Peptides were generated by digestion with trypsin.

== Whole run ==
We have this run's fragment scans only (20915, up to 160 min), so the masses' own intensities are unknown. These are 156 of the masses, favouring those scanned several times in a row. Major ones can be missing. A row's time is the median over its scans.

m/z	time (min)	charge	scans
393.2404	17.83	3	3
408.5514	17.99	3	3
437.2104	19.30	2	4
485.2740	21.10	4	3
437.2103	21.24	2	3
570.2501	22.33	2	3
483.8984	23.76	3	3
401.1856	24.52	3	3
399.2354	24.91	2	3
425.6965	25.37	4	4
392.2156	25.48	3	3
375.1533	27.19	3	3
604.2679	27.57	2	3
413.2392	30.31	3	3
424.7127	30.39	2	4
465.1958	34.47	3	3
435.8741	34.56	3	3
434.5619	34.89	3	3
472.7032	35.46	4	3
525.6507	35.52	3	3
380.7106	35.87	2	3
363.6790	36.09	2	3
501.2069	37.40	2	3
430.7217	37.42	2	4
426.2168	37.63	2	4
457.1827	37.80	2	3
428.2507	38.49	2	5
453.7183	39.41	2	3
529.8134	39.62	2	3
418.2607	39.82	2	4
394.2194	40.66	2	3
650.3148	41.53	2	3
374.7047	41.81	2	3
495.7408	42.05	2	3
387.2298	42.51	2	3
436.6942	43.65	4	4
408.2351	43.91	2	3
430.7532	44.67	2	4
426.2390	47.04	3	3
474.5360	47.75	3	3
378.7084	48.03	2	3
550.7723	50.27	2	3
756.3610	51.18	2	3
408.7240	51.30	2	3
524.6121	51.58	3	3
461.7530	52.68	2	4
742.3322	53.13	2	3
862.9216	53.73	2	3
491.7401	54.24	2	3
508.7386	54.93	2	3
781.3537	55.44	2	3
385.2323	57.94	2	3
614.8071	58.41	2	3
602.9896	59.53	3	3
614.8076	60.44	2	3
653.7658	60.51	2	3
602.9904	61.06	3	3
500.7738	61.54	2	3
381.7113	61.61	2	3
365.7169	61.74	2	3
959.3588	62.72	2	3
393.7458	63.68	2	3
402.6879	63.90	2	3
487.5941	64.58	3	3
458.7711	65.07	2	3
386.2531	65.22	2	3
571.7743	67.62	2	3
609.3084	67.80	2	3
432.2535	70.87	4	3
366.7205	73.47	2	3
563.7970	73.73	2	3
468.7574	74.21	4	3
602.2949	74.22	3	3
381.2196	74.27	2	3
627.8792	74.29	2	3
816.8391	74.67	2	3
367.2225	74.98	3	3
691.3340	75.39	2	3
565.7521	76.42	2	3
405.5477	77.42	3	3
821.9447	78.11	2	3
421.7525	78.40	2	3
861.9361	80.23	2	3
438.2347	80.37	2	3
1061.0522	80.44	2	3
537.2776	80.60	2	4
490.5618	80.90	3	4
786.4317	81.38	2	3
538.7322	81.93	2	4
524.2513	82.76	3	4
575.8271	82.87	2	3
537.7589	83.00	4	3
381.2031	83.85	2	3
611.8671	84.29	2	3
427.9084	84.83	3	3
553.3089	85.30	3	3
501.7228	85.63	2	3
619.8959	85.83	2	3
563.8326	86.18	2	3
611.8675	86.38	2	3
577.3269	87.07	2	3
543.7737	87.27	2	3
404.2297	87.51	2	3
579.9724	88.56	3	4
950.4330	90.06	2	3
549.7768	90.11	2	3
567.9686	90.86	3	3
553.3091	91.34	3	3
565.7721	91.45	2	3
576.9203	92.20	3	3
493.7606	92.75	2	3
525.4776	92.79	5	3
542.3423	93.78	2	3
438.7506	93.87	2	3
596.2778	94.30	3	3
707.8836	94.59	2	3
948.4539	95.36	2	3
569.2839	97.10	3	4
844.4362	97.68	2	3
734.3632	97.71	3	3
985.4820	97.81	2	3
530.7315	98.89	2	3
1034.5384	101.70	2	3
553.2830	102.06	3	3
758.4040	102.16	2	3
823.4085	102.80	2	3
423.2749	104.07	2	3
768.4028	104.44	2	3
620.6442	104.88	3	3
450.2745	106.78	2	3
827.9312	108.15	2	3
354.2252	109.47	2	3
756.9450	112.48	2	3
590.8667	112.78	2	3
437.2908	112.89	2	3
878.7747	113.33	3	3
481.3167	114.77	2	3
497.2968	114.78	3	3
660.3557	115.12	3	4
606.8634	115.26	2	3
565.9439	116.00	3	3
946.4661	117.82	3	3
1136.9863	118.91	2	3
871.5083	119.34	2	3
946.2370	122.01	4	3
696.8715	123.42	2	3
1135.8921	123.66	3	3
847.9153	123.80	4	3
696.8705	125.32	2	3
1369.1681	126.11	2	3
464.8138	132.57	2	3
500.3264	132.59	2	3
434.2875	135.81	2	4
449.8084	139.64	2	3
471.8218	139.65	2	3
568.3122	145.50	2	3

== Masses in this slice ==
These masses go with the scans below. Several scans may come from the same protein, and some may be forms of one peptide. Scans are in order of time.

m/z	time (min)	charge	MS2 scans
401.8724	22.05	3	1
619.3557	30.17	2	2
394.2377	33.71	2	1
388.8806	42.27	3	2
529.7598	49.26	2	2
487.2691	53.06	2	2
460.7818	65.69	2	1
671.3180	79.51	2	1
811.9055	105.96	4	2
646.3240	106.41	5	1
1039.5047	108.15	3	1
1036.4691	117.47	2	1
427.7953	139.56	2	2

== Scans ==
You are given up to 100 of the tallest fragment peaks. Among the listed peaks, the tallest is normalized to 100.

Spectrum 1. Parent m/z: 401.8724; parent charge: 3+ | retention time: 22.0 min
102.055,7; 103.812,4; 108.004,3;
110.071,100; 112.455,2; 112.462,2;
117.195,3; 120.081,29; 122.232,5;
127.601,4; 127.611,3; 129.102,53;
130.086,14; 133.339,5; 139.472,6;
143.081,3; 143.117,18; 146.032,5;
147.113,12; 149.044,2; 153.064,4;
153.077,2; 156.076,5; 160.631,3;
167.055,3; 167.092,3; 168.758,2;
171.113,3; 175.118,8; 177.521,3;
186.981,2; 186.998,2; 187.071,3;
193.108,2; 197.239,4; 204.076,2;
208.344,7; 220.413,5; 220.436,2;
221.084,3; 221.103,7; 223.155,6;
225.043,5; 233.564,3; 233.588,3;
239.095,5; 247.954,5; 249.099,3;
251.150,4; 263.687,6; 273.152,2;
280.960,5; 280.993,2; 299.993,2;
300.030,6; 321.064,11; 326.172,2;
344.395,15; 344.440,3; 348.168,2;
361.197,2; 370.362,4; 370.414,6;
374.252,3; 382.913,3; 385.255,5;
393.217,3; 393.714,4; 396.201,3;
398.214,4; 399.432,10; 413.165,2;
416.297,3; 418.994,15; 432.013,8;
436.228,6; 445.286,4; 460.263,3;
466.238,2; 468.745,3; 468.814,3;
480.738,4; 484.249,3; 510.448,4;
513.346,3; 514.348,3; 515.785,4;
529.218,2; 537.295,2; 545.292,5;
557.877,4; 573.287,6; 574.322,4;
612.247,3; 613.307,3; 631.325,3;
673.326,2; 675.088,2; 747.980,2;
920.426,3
Shortlist: {"HLQGHFAEHK": "90%"}
Protein: Small ribosomal subunit protein uS15 (rpsO, P0ADZ4, Escherichia coli)
Explained peaks: 102.055 E immonium, 110.071 H immonium, 120.081 F immonium, 129.102 y1-H2O, 130.086 y1-NH3, 147.113 y1, 223.155 a2, 251.150 b2, 361.197 b3-H2O, 396.201 b7²⁺, 436.228 b4, 466.238 y4-H2O, 484.249 y4, 545.292 a5, 573.287 b5, 613.307 y5-H2O, 631.325 y5, 920.426 b8

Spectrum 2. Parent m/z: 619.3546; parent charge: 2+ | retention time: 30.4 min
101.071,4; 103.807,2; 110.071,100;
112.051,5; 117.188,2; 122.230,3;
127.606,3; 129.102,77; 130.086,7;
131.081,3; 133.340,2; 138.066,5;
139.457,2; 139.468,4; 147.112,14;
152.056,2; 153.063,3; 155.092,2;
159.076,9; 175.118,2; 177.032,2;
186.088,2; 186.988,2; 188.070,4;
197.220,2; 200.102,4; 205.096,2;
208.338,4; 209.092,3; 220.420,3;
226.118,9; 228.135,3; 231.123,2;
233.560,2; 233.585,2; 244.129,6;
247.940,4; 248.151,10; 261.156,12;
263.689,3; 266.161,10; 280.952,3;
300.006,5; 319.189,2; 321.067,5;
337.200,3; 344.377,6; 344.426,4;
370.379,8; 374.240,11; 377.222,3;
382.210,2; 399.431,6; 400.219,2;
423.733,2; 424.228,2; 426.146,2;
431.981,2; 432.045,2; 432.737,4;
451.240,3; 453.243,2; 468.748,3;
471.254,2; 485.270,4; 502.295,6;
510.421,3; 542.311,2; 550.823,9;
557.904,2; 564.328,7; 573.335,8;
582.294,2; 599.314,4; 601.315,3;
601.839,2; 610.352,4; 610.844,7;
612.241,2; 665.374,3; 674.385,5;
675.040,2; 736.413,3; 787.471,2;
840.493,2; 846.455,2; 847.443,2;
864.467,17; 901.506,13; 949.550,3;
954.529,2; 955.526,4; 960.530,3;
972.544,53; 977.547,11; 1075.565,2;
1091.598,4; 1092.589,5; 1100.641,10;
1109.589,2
Shortlist: {"HKANLTAQINK": "99%"}
Protein: Small ribosomal subunit protein bS20 (rpsT, P0A7U9, Escherichia coli)
Explained peaks: 101.071 Q immonium, 110.071 H immonium, 129.102 y1-H2O, 130.086 y1-NH3, 147.112 y1, 186.088 int(AN), 200.102 int(AQ), 228.135 int(NL), 244.129 y2-NH3, 248.151 b2-H2O, 261.156 y2, 266.161 b2, 319.189 b3-H2O, 337.200 b3, 374.240 y3, 400.219 int(ANLT), 423.733 b8-H2O²⁺, 424.228 b8-NH3²⁺, 432.737 b8²⁺, 451.240 b4, 485.270 y4-NH3, 502.295 y4, 542.311 y10-NH3²⁺, 550.823 y10²⁺, 564.328 b5, 573.335 y5, 610.352 precursor-H2O²⁺, 610.844 precursor-NH3²⁺, 665.374 b6, 674.385 y6, 736.413 b7, 787.471 y7, 846.455 b8-H2O, 847.443 b8-NH3, 864.467 b8, 901.506 y8, 954.529 y9-H2O, 955.526 y9-NH3, 960.530 b9-NH3, 972.544 y9, 977.547 b9, 1091.598 b10, 1100.641 y10

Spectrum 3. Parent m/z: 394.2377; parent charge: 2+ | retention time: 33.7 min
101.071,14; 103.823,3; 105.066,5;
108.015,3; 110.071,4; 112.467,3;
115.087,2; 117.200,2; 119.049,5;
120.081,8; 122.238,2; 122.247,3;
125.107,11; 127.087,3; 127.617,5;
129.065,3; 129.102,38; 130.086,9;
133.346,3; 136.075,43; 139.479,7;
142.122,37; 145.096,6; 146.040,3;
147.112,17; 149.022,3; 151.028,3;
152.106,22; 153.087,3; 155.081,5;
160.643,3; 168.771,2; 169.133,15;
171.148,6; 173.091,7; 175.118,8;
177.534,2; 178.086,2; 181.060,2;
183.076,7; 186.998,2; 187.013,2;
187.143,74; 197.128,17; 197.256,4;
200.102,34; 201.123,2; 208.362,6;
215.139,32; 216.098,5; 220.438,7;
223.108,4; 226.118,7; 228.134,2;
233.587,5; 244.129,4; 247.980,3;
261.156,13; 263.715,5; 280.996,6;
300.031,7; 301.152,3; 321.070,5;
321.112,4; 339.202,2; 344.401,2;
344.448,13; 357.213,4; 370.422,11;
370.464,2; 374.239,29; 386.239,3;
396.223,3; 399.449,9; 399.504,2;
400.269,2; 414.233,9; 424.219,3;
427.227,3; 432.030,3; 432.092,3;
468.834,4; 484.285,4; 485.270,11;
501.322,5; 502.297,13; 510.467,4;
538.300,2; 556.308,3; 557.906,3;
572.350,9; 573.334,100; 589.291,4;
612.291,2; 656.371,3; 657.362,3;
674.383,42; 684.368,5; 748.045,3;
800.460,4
Compared with scan 2, the neutral mass is about 450.23 Da lighter. Recurring here: that scan's y1, y2, y3, y4, y5 and y6. Moved by the same mass: that scan's b6 to 215.139 (b2 here), b8 to 414.233 (b4 here).
Shortlist: {"LTAQINK": "99%"}
Protein: Small ribosomal subunit protein bS20 (rpsT, P0A7U9, Escherichia coli)
Explained peaks: 101.071 Q immonium, 129.102 y1-H2O, 130.086 y1-NH3, 145.096 int(TA-CO), 147.112 y1, 155.081 int(TA-H2O), 173.091 int(TA), 187.143 a2, 197.128 b2-H2O, 200.102 int(AQ), 215.139 b2, 228.134 int(IN), 244.129 y2-NH3, 261.156 y2, 301.152 int(TAQ), 357.213 y3-NH3, 374.239 y3, 386.239 a4, 396.223 b4-H2O, 414.233 b4, 427.227 int(AQIN), 484.285 y4-H2O, 485.270 y4-NH3, 502.297 y4, 556.308 y5-NH3, 573.334 y5, 656.371 y6-H2O, 657.362 y6-NH3, 674.383 y6

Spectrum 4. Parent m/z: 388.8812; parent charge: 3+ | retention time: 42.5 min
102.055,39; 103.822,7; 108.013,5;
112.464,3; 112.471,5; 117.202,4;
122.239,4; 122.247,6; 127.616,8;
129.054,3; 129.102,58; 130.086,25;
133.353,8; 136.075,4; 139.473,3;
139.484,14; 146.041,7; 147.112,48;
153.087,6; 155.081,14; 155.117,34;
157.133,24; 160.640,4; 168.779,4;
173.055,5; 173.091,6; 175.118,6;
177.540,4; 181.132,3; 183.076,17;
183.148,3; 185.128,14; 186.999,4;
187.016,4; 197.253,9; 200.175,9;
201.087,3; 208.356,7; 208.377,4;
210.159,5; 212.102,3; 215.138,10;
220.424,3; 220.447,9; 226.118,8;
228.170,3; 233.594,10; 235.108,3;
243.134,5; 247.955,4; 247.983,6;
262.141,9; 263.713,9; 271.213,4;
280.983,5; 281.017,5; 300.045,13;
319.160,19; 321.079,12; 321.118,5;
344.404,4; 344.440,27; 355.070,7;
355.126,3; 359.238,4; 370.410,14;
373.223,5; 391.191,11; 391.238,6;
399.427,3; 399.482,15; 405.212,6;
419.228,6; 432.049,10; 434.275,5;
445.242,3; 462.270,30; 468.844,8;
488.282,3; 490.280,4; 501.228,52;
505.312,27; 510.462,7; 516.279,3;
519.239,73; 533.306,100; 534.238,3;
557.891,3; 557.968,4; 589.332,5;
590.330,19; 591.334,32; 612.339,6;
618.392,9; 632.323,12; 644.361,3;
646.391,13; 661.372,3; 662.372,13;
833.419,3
Shortlist: {"KVYAAIEAGDK": "99%"}
Protein: Small ribosomal subunit protein bS20 (rpsT, P0A7U9, Escherichia coli)
Explained peaks: 102.055 E immonium, 129.102 y1-H2O, 130.086 y1-NH3, 136.075 Y immonium, 147.112 y1, 200.175 a2, 210.159 b2-H2O, 228.170 b2, 262.141 y2, 319.160 y3, 373.223 b3-H2O, 405.212 int(VYAA), 419.228 int(YAAI), 434.275 a4, 445.242 b4-NH3, 462.270 b4, 501.228 y5-H2O, 505.312 a5, 516.279 b5-NH3, 519.239 y5, 533.306 b5, 618.392 a6, 632.323 y6, 646.391 b6

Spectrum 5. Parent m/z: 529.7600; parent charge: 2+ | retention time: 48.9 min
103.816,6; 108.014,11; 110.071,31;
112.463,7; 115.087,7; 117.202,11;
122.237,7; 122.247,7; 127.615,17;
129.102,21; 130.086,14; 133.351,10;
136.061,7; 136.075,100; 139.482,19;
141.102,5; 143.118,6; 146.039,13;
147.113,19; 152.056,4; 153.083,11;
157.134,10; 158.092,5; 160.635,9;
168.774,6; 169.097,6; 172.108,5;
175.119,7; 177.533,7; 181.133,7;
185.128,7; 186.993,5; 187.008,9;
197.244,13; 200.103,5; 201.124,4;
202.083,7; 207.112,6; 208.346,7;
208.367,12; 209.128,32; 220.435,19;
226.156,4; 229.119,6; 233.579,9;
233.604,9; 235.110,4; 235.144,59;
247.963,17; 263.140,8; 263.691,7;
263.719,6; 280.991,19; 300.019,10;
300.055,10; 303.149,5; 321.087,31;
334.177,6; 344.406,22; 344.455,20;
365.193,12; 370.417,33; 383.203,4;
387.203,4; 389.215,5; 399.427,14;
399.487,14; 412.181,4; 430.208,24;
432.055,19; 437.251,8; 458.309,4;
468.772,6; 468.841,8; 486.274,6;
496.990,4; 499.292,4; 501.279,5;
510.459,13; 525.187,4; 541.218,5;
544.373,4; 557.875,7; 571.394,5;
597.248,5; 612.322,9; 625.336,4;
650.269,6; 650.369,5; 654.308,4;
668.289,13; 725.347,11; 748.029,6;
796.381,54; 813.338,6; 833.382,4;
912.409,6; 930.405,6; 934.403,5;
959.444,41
Shortlist: {"VYAAIEAGDK with a sodium ion in place of a proton (+21.982 Da); the site is not settled": "90%"}
Protein: Small ribosomal subunit protein bS20 (rpsT, P0A7U9, Escherichia coli)
Explained peaks: 129.102 y1-H2O, 130.086 y1-NH3, 136.075 Y immonium, 147.113 y1, 235.144 a2, 263.140 b2, 334.177 b3, 387.203 b4-H2O, 412.181 y4, 541.218 y5, 654.308 y6, 725.347 y7, 796.381 y8, 912.409 b9, 959.444 y9

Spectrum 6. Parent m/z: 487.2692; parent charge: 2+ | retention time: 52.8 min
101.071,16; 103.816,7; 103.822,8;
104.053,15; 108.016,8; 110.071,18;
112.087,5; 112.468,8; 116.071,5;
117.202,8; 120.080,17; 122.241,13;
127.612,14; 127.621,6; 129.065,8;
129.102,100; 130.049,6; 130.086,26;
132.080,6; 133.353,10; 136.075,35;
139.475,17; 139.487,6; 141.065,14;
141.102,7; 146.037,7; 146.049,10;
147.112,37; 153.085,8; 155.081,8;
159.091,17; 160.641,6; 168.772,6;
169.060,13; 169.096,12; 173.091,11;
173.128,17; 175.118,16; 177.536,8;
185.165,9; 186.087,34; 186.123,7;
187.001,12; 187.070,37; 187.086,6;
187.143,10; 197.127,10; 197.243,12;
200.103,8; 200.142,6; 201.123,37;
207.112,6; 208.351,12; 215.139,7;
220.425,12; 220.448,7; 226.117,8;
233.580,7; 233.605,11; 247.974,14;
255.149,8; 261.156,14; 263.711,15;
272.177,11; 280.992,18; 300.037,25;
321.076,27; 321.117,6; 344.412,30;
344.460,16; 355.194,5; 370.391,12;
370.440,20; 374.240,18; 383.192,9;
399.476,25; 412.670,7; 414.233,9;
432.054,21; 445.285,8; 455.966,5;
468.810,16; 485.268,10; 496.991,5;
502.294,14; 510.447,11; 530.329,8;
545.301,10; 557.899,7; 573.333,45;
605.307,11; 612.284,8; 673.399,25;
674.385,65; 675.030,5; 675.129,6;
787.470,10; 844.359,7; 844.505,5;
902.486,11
Against scan 3, the neutral mass is about 186.06 Da heavier. The peaks in common include scan 3's y1, y2, y3, y4, y5 and y6.
Shortlist: {"AN(deam)LTAQINK": "98%"}
Protein: Small ribosomal subunit protein bS20 (rpsT, P0A7U9, Escherichia coli)
Explained peaks: 101.071 Q immonium, 129.102 y1-H2O, 130.086 y1-NH3, 147.112 y1, 169.060 b2-H2O, 187.070 b2, 261.156 y2, 374.240 y3, 383.192 b4-H2O, 414.233 int(LTAQ), 485.268 y4-NH3, 502.294 y4, 573.333 y5, 674.385 y6, 787.470 y7, 902.486 y8

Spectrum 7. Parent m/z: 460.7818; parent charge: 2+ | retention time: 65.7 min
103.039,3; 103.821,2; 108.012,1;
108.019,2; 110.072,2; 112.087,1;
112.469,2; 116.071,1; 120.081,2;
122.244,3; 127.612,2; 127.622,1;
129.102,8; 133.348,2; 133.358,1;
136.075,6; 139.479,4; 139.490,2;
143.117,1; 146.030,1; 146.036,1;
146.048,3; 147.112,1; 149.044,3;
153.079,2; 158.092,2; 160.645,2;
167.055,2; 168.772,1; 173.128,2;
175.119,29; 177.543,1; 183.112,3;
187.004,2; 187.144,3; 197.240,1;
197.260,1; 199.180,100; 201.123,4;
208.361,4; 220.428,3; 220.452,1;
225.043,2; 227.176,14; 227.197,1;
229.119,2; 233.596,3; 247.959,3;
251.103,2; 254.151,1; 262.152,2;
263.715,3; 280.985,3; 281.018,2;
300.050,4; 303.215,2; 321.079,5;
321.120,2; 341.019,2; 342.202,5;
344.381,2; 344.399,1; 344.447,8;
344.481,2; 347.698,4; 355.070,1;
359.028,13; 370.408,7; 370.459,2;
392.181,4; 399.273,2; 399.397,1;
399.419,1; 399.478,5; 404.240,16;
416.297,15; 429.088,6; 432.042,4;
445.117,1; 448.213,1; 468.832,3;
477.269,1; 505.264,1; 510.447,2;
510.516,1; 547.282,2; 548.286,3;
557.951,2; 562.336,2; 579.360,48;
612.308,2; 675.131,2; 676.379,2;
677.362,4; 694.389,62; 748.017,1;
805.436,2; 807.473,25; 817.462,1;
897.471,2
Shortlist: {"LLDYLKR": "99%"}
Protein: Small ribosomal subunit protein uS15 (rpsO, P0ADZ4, Escherichia coli)
Explained peaks: 112.087 R-NH3 immonium, 136.075 Y immonium, 158.092 y1-NH3, 175.119 y1, 199.180 a2, 201.123 int(LD-CO), 227.176 b2, 229.119 int(LD), 303.215 y2, 342.202 b3, 347.698 y5²⁺, 392.181 int(LDY), 399.273 y3-NH3, 404.240 y6²⁺, 416.297 y3, 477.269 a4, 505.264 b4, 562.336 y4-NH3, 579.360 y4, 676.379 y5-H2O, 677.362 y5-NH3, 694.389 y5, 807.473 y6

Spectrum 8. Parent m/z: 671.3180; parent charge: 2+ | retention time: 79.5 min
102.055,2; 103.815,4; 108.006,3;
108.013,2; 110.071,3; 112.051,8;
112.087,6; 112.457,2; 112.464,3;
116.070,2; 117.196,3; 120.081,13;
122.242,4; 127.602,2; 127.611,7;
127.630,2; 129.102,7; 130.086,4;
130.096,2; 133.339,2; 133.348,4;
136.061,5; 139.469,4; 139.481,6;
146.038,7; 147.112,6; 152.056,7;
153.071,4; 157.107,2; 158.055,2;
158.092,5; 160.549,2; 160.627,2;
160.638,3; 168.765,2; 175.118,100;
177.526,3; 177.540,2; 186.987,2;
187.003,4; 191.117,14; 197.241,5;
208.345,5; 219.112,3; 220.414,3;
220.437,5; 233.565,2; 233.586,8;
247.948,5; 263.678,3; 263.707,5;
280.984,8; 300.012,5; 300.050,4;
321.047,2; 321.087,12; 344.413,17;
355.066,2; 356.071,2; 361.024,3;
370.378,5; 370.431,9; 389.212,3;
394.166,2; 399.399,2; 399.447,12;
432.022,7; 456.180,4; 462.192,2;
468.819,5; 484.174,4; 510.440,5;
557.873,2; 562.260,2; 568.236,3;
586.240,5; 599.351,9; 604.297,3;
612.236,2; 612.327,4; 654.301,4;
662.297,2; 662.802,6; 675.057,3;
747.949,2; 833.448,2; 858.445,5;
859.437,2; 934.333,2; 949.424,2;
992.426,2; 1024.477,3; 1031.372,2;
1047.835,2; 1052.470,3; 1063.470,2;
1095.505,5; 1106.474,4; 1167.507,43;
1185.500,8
Shortlist: {"AFNEMQPIVDR + a sodium ion in place of a proton (+21.982 Da) (site open)": "85%"}
Protein: Small ribosomal subunit protein bS20 (rpsT, P0A7U9, Escherichia coli)
Explained peaks: 112.087 R-NH3 immonium, 120.081 F immonium, 157.107 y1-H2O, 158.092 y1-NH3, 175.118 y1, 191.117 a2, 219.112 b2, 389.212 y3, 456.180 a4, 484.174 b4, 562.260 y9²⁺, 599.351 y5, 662.802 precursor-NH3²⁺, 858.445 y7, 1024.477 a9, 1052.470 b9, 1106.474 y9-NH3, 1167.507 b10

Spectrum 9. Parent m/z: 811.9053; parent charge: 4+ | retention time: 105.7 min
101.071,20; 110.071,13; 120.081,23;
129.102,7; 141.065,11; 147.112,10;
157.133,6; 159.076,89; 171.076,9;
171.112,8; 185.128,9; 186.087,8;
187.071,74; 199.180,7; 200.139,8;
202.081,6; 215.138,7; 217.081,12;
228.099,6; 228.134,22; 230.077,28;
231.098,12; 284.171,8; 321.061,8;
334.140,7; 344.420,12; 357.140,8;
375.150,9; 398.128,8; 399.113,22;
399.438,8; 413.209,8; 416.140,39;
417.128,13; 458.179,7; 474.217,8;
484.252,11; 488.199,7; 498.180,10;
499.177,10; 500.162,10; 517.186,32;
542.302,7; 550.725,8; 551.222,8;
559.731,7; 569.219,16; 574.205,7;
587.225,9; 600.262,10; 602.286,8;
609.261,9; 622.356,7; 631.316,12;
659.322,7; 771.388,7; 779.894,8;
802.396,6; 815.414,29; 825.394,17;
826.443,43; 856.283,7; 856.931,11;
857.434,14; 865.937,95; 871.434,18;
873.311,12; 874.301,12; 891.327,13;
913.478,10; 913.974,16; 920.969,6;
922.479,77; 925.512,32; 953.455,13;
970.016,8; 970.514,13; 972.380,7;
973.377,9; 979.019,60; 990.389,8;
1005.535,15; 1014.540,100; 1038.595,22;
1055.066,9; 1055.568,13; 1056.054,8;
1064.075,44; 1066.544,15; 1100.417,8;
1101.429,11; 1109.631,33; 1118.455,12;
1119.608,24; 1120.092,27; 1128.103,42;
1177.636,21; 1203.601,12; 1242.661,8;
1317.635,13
Compared with scan 1, the neutral mass is about 2041.00 Da heavier. Recurring here: that scan's y1, y4 and y5.
Shortlist: {"DANDTGSTEVQVALLTAQINHLQGHFAEHK": "99%"}
Protein: Small ribosomal subunit protein uS15 (rpsO, P0ADZ4, Escherichia coli)
Explained peaks: 101.071 Q immonium, 110.071 H immonium, 120.081 F immonium, 129.102 y1-H2O, 147.112 y1, 157.133 int(AL-CO), 159.076 a2, 171.112 int(VA), 185.128 int(AL), 186.087 int(AN), 187.071 b2, 200.139 int(VQ-CO), 202.081 int(ND-CO), 215.138 int(LT), 217.081 int(DT), 228.134 int(VQ), 230.077 int(ND), 231.098 int(TE), 284.171 y2, 375.150 int(GSTE), 398.128 b4-H2O, 399.113 b4-NH3, 413.209 y3, 416.140 b4, 484.252 y4, 499.177 b5-H2O, 500.162 b5-NH3, 517.186 b5, 574.205 b6, 631.316 y5, 659.322 y11²⁺, 771.388 y13-NH3²⁺, 779.894 y13²⁺, 815.414 y14²⁺, 825.394 y7, 856.931 y15-H2O²⁺, 857.434 y15-H2O²⁺+i, 865.937 y15²⁺, 873.311 b9-H2O, 874.301 b9-NH3, 891.327 b9, 913.478 y16-H2O²⁺, 913.974 y16-NH3²⁺, 922.479 y16²⁺, 953.455 y8, 970.016 y17-H2O²⁺, 970.514 y17-NH3²⁺, 972.380 b10-H2O, 973.377 b10-NH3, 979.019 y17²⁺, 990.389 b10, 1005.535 y18-H2O²⁺, 1014.540 y18²⁺, 1055.066 y19-H2O²⁺, 1055.568 y19-NH3²⁺, 1064.075 y19²⁺, 1066.544 y9, 1101.429 b11-NH3, 1118.455 b11, 1128.103 y20²⁺, 1177.636 y21²⁺, 1203.601 y10, 1317.635 y11

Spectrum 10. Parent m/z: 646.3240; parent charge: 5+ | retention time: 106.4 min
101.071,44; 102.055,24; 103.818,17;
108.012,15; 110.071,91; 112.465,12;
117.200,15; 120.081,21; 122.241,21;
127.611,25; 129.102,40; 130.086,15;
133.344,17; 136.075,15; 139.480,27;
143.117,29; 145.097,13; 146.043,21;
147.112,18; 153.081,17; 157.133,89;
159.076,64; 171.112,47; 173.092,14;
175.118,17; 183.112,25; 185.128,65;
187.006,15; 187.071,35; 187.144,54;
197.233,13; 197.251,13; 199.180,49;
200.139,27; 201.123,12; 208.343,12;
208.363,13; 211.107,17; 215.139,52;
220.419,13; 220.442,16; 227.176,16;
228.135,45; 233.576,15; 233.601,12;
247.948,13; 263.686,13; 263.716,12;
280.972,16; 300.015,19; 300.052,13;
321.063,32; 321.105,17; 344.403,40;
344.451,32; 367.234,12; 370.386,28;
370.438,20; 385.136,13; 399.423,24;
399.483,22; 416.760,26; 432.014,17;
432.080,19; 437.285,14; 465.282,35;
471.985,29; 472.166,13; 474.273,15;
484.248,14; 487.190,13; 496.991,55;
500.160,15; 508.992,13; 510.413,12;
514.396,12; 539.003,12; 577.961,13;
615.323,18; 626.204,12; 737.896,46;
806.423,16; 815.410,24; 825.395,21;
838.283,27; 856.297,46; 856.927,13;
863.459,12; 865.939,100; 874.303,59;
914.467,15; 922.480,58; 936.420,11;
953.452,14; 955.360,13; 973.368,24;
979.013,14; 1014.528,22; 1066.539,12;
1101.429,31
Shortlist: {"DAN(-nh3)DTGSTEVQVALLTAQINHLQGHFAEHK": "35%"}
Protein: Small ribosomal subunit protein uS15 (rpsO, P0ADZ4, Escherichia coli), if the peptide is right
Explained peaks: 101.071 Q immonium, 102.055 E immonium, 110.071 H immonium, 120.081 F immonium, 129.102 y1-H2O, 130.086 y1-NH3, 147.112 y1, 159.076 a2, 187.071 b2, 211.107 y5³⁺, 385.136 int(AN(-nh3)DT), 472.166 a5, 484.248 y4, 500.160 b5, 615.323 y16³⁺, 626.204 b7-H2O, 815.410 y14²⁺, 825.395 y7, 856.297 b9-H2O, 856.927 y15-H2O²⁺, 865.939 y15²⁺, 874.303 b9, 922.480 y16²⁺, 936.420 y8-NH3, 953.452 y8, 955.360 b10-H2O, 973.368 b10, 979.013 y17²⁺, 1014.528 y18²⁺, 1066.539 y9, 1101.429 b11

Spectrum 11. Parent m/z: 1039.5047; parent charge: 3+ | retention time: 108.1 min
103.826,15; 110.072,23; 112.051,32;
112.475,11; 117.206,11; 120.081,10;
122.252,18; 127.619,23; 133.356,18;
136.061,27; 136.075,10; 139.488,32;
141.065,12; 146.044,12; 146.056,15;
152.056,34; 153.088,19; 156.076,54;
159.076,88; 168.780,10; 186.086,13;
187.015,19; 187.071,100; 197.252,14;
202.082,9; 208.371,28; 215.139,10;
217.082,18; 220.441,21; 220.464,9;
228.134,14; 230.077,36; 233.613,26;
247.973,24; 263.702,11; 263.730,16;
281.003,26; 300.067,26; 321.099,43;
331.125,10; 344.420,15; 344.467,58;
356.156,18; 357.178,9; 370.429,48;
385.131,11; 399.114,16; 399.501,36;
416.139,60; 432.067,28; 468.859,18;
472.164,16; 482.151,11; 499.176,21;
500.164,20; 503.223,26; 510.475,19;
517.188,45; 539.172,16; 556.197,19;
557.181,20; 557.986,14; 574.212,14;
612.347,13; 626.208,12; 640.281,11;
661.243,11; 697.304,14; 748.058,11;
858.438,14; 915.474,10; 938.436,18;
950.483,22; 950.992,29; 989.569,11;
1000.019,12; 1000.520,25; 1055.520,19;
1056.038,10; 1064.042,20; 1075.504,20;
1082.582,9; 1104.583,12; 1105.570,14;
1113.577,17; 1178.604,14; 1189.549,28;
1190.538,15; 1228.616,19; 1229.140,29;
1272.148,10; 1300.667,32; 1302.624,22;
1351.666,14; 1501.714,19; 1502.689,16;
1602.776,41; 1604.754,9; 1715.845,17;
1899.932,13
Against scan 9, the neutral mass is about 128.10 Da lighter. The peaks in common include that scan's b2, b4, b5 and b6. Moved by the same mass: scan 9's y2 to 156.076 (y1 here), y4 to 356.156 (y3 here), y5 to 503.223 (y4 here), y7 to 697.304 (y6 here), y9 to 938.436 (y8 here).
Shortlist: {"DANDTGSTEVQVALLTAQINHLQGHFAEH": "99%"}
Protein: Small ribosomal subunit protein uS15 (rpsO, P0ADZ4, Escherichia coli)
Explained peaks: 110.072 H immonium, 120.081 F immonium, 156.076 y1, 159.076 a2, 186.086 int(AN), 187.071 b2, 202.082 int(ND-CO), 215.139 int(LT), 217.082 int(DT), 228.134 int(VQ), 230.077 int(ND), 331.125 int(NDT), 356.156 y3, 357.178 int(EVQ), 399.114 b4-NH3, 416.139 b4, 499.176 b5-H2O, 500.164 b5-NH3, 503.223 y4, 517.188 b5, 556.197 b6-H2O, 557.181 b6-NH3, 574.212 b6, 640.281 y5, 661.243 b7, 697.304 y6, 858.438 y15²⁺, 938.436 y8, 950.483 y17²⁺, 950.992 y17²⁺+i, 1000.019 y18²⁺, 1000.520 y18²⁺+i, 1064.042 y19²⁺, 1075.504 y9, 1104.583 y20-H2O²⁺, 1113.577 y20²⁺, 1189.549 y10, 1228.616 y22²⁺, 1272.148 y23²⁺, 1300.667 y24²⁺, 1302.624 y11, 1501.714 y13, 1602.776 y14, 1715.845 y15

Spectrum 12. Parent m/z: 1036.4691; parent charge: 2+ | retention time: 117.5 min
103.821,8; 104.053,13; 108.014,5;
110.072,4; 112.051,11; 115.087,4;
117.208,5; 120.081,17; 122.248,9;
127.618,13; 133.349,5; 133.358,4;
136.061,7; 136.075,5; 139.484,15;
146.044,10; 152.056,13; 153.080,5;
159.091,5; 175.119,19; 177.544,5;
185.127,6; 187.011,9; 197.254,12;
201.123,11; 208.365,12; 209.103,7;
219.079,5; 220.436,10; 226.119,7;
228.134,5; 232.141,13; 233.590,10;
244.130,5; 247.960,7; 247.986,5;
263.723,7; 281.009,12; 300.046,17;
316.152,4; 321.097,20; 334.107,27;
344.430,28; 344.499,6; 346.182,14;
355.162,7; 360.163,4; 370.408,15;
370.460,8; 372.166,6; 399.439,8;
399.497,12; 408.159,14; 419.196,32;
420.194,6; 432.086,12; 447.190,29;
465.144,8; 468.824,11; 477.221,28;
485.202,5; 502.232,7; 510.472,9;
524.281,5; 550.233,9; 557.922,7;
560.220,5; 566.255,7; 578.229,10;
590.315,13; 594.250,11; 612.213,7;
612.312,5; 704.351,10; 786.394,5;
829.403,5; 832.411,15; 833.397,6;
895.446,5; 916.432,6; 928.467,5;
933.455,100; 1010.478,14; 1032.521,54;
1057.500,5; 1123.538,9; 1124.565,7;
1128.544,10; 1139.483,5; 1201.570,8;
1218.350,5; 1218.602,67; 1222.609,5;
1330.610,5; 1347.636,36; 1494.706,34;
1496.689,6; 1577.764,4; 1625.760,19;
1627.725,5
Shortlist: {"MSDIMFEWVTQNIMNGR": "99%"}
Protein: CDP-diacylglycerol--serine O-phosphatidyltransferase PssA (pssA, P23830, Escherichia coli)
Explained peaks: 104.053 M immonium, 120.081 F immonium, 159.091 W immonium, 175.119 y1, 201.123 int(VT), 219.079 b2, 228.134 int(NI), 232.141 y2, 316.152 int(SDI), 334.107 b3, 346.182 y3, 408.159 int(MFE), 419.196 a4, 447.190 b4, 477.221 y4, 550.233 a5, 560.220 b5-H2O, 578.229 b5, 590.315 y5, 704.351 y6, 832.411 y7, 916.432 y8-NH3, 933.455 y8, 1032.521 y9, 1139.483 b9, 1201.570 y10-NH3, 1218.602 y10, 1330.610 y11-NH3, 1347.636 y11, 1494.706 y12, 1625.760 y13

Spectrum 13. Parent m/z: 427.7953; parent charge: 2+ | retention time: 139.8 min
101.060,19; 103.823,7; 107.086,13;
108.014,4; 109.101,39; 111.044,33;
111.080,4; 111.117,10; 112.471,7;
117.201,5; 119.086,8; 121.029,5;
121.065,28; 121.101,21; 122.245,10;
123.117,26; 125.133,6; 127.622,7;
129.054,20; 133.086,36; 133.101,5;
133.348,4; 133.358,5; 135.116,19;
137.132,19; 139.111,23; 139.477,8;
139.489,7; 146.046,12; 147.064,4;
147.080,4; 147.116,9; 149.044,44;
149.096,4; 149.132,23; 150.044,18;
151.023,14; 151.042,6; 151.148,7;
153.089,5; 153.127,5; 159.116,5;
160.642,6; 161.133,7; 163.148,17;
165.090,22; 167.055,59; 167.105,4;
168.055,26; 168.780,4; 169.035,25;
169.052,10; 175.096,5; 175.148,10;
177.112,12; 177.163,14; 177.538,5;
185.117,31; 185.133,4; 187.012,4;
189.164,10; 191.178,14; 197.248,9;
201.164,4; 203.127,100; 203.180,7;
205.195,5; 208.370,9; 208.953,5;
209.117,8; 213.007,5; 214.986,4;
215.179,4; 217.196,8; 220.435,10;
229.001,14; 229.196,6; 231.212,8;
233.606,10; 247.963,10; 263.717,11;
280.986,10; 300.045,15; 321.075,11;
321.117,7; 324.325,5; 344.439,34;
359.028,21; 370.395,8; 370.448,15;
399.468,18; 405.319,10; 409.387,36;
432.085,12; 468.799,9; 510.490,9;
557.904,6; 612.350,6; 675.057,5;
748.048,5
Shortlist: not identified

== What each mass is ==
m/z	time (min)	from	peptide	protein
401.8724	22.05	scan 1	HLQGHFAEHK	rpsO
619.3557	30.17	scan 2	HKANLTAQINK	rpsT
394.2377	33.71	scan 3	LTAQINK	rpsT
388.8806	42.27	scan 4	KVYAAIEAGDK	rpsT
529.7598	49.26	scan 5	VYAAIEAGDK with a sodium ion in place of a proton (+21.982 Da) (unlocalised)	rpsT
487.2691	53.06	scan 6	AN(deam)LTAQINK	rpsT
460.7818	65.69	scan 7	LLDYLKR	rpsO
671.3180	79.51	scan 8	AFNEMQPIVDR with a sodium ion in place of a proton (+21.982 Da); the site is not settled	rpsT
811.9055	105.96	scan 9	DANDTGSTEVQVALLTAQINHLQGHFAEHK	rpsO
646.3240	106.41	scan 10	DAN(-nh3)DTGSTEVQVALLTAQINHLQGHFAEHK (only a guess)	rpsO, if the peptide is right
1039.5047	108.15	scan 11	DANDTGSTEVQVALLTAQINHLQGHFAEH	rpsO
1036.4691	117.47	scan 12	MSDIMFEWVTQNIMNGR	pssA
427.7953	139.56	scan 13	not assigned	-

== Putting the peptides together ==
- Scans 1, 7, 9 and 11: 4 peptides of Small ribosomal subunit protein uS15 (rpsO, P0ADZ4, Escherichia coli). These scans cover residues 18-47 and 66-72 of its 89 residues. Scan 10 may belong here too.
- Scans 2, 3, 4, 5, 6 and 8: 6 peptides of Small ribosomal subunit protein bS20 (rpsT, P0A7U9, Escherichia coli). These scans cover residues 34-44, 50-60 and 75-85 of its 87 residues.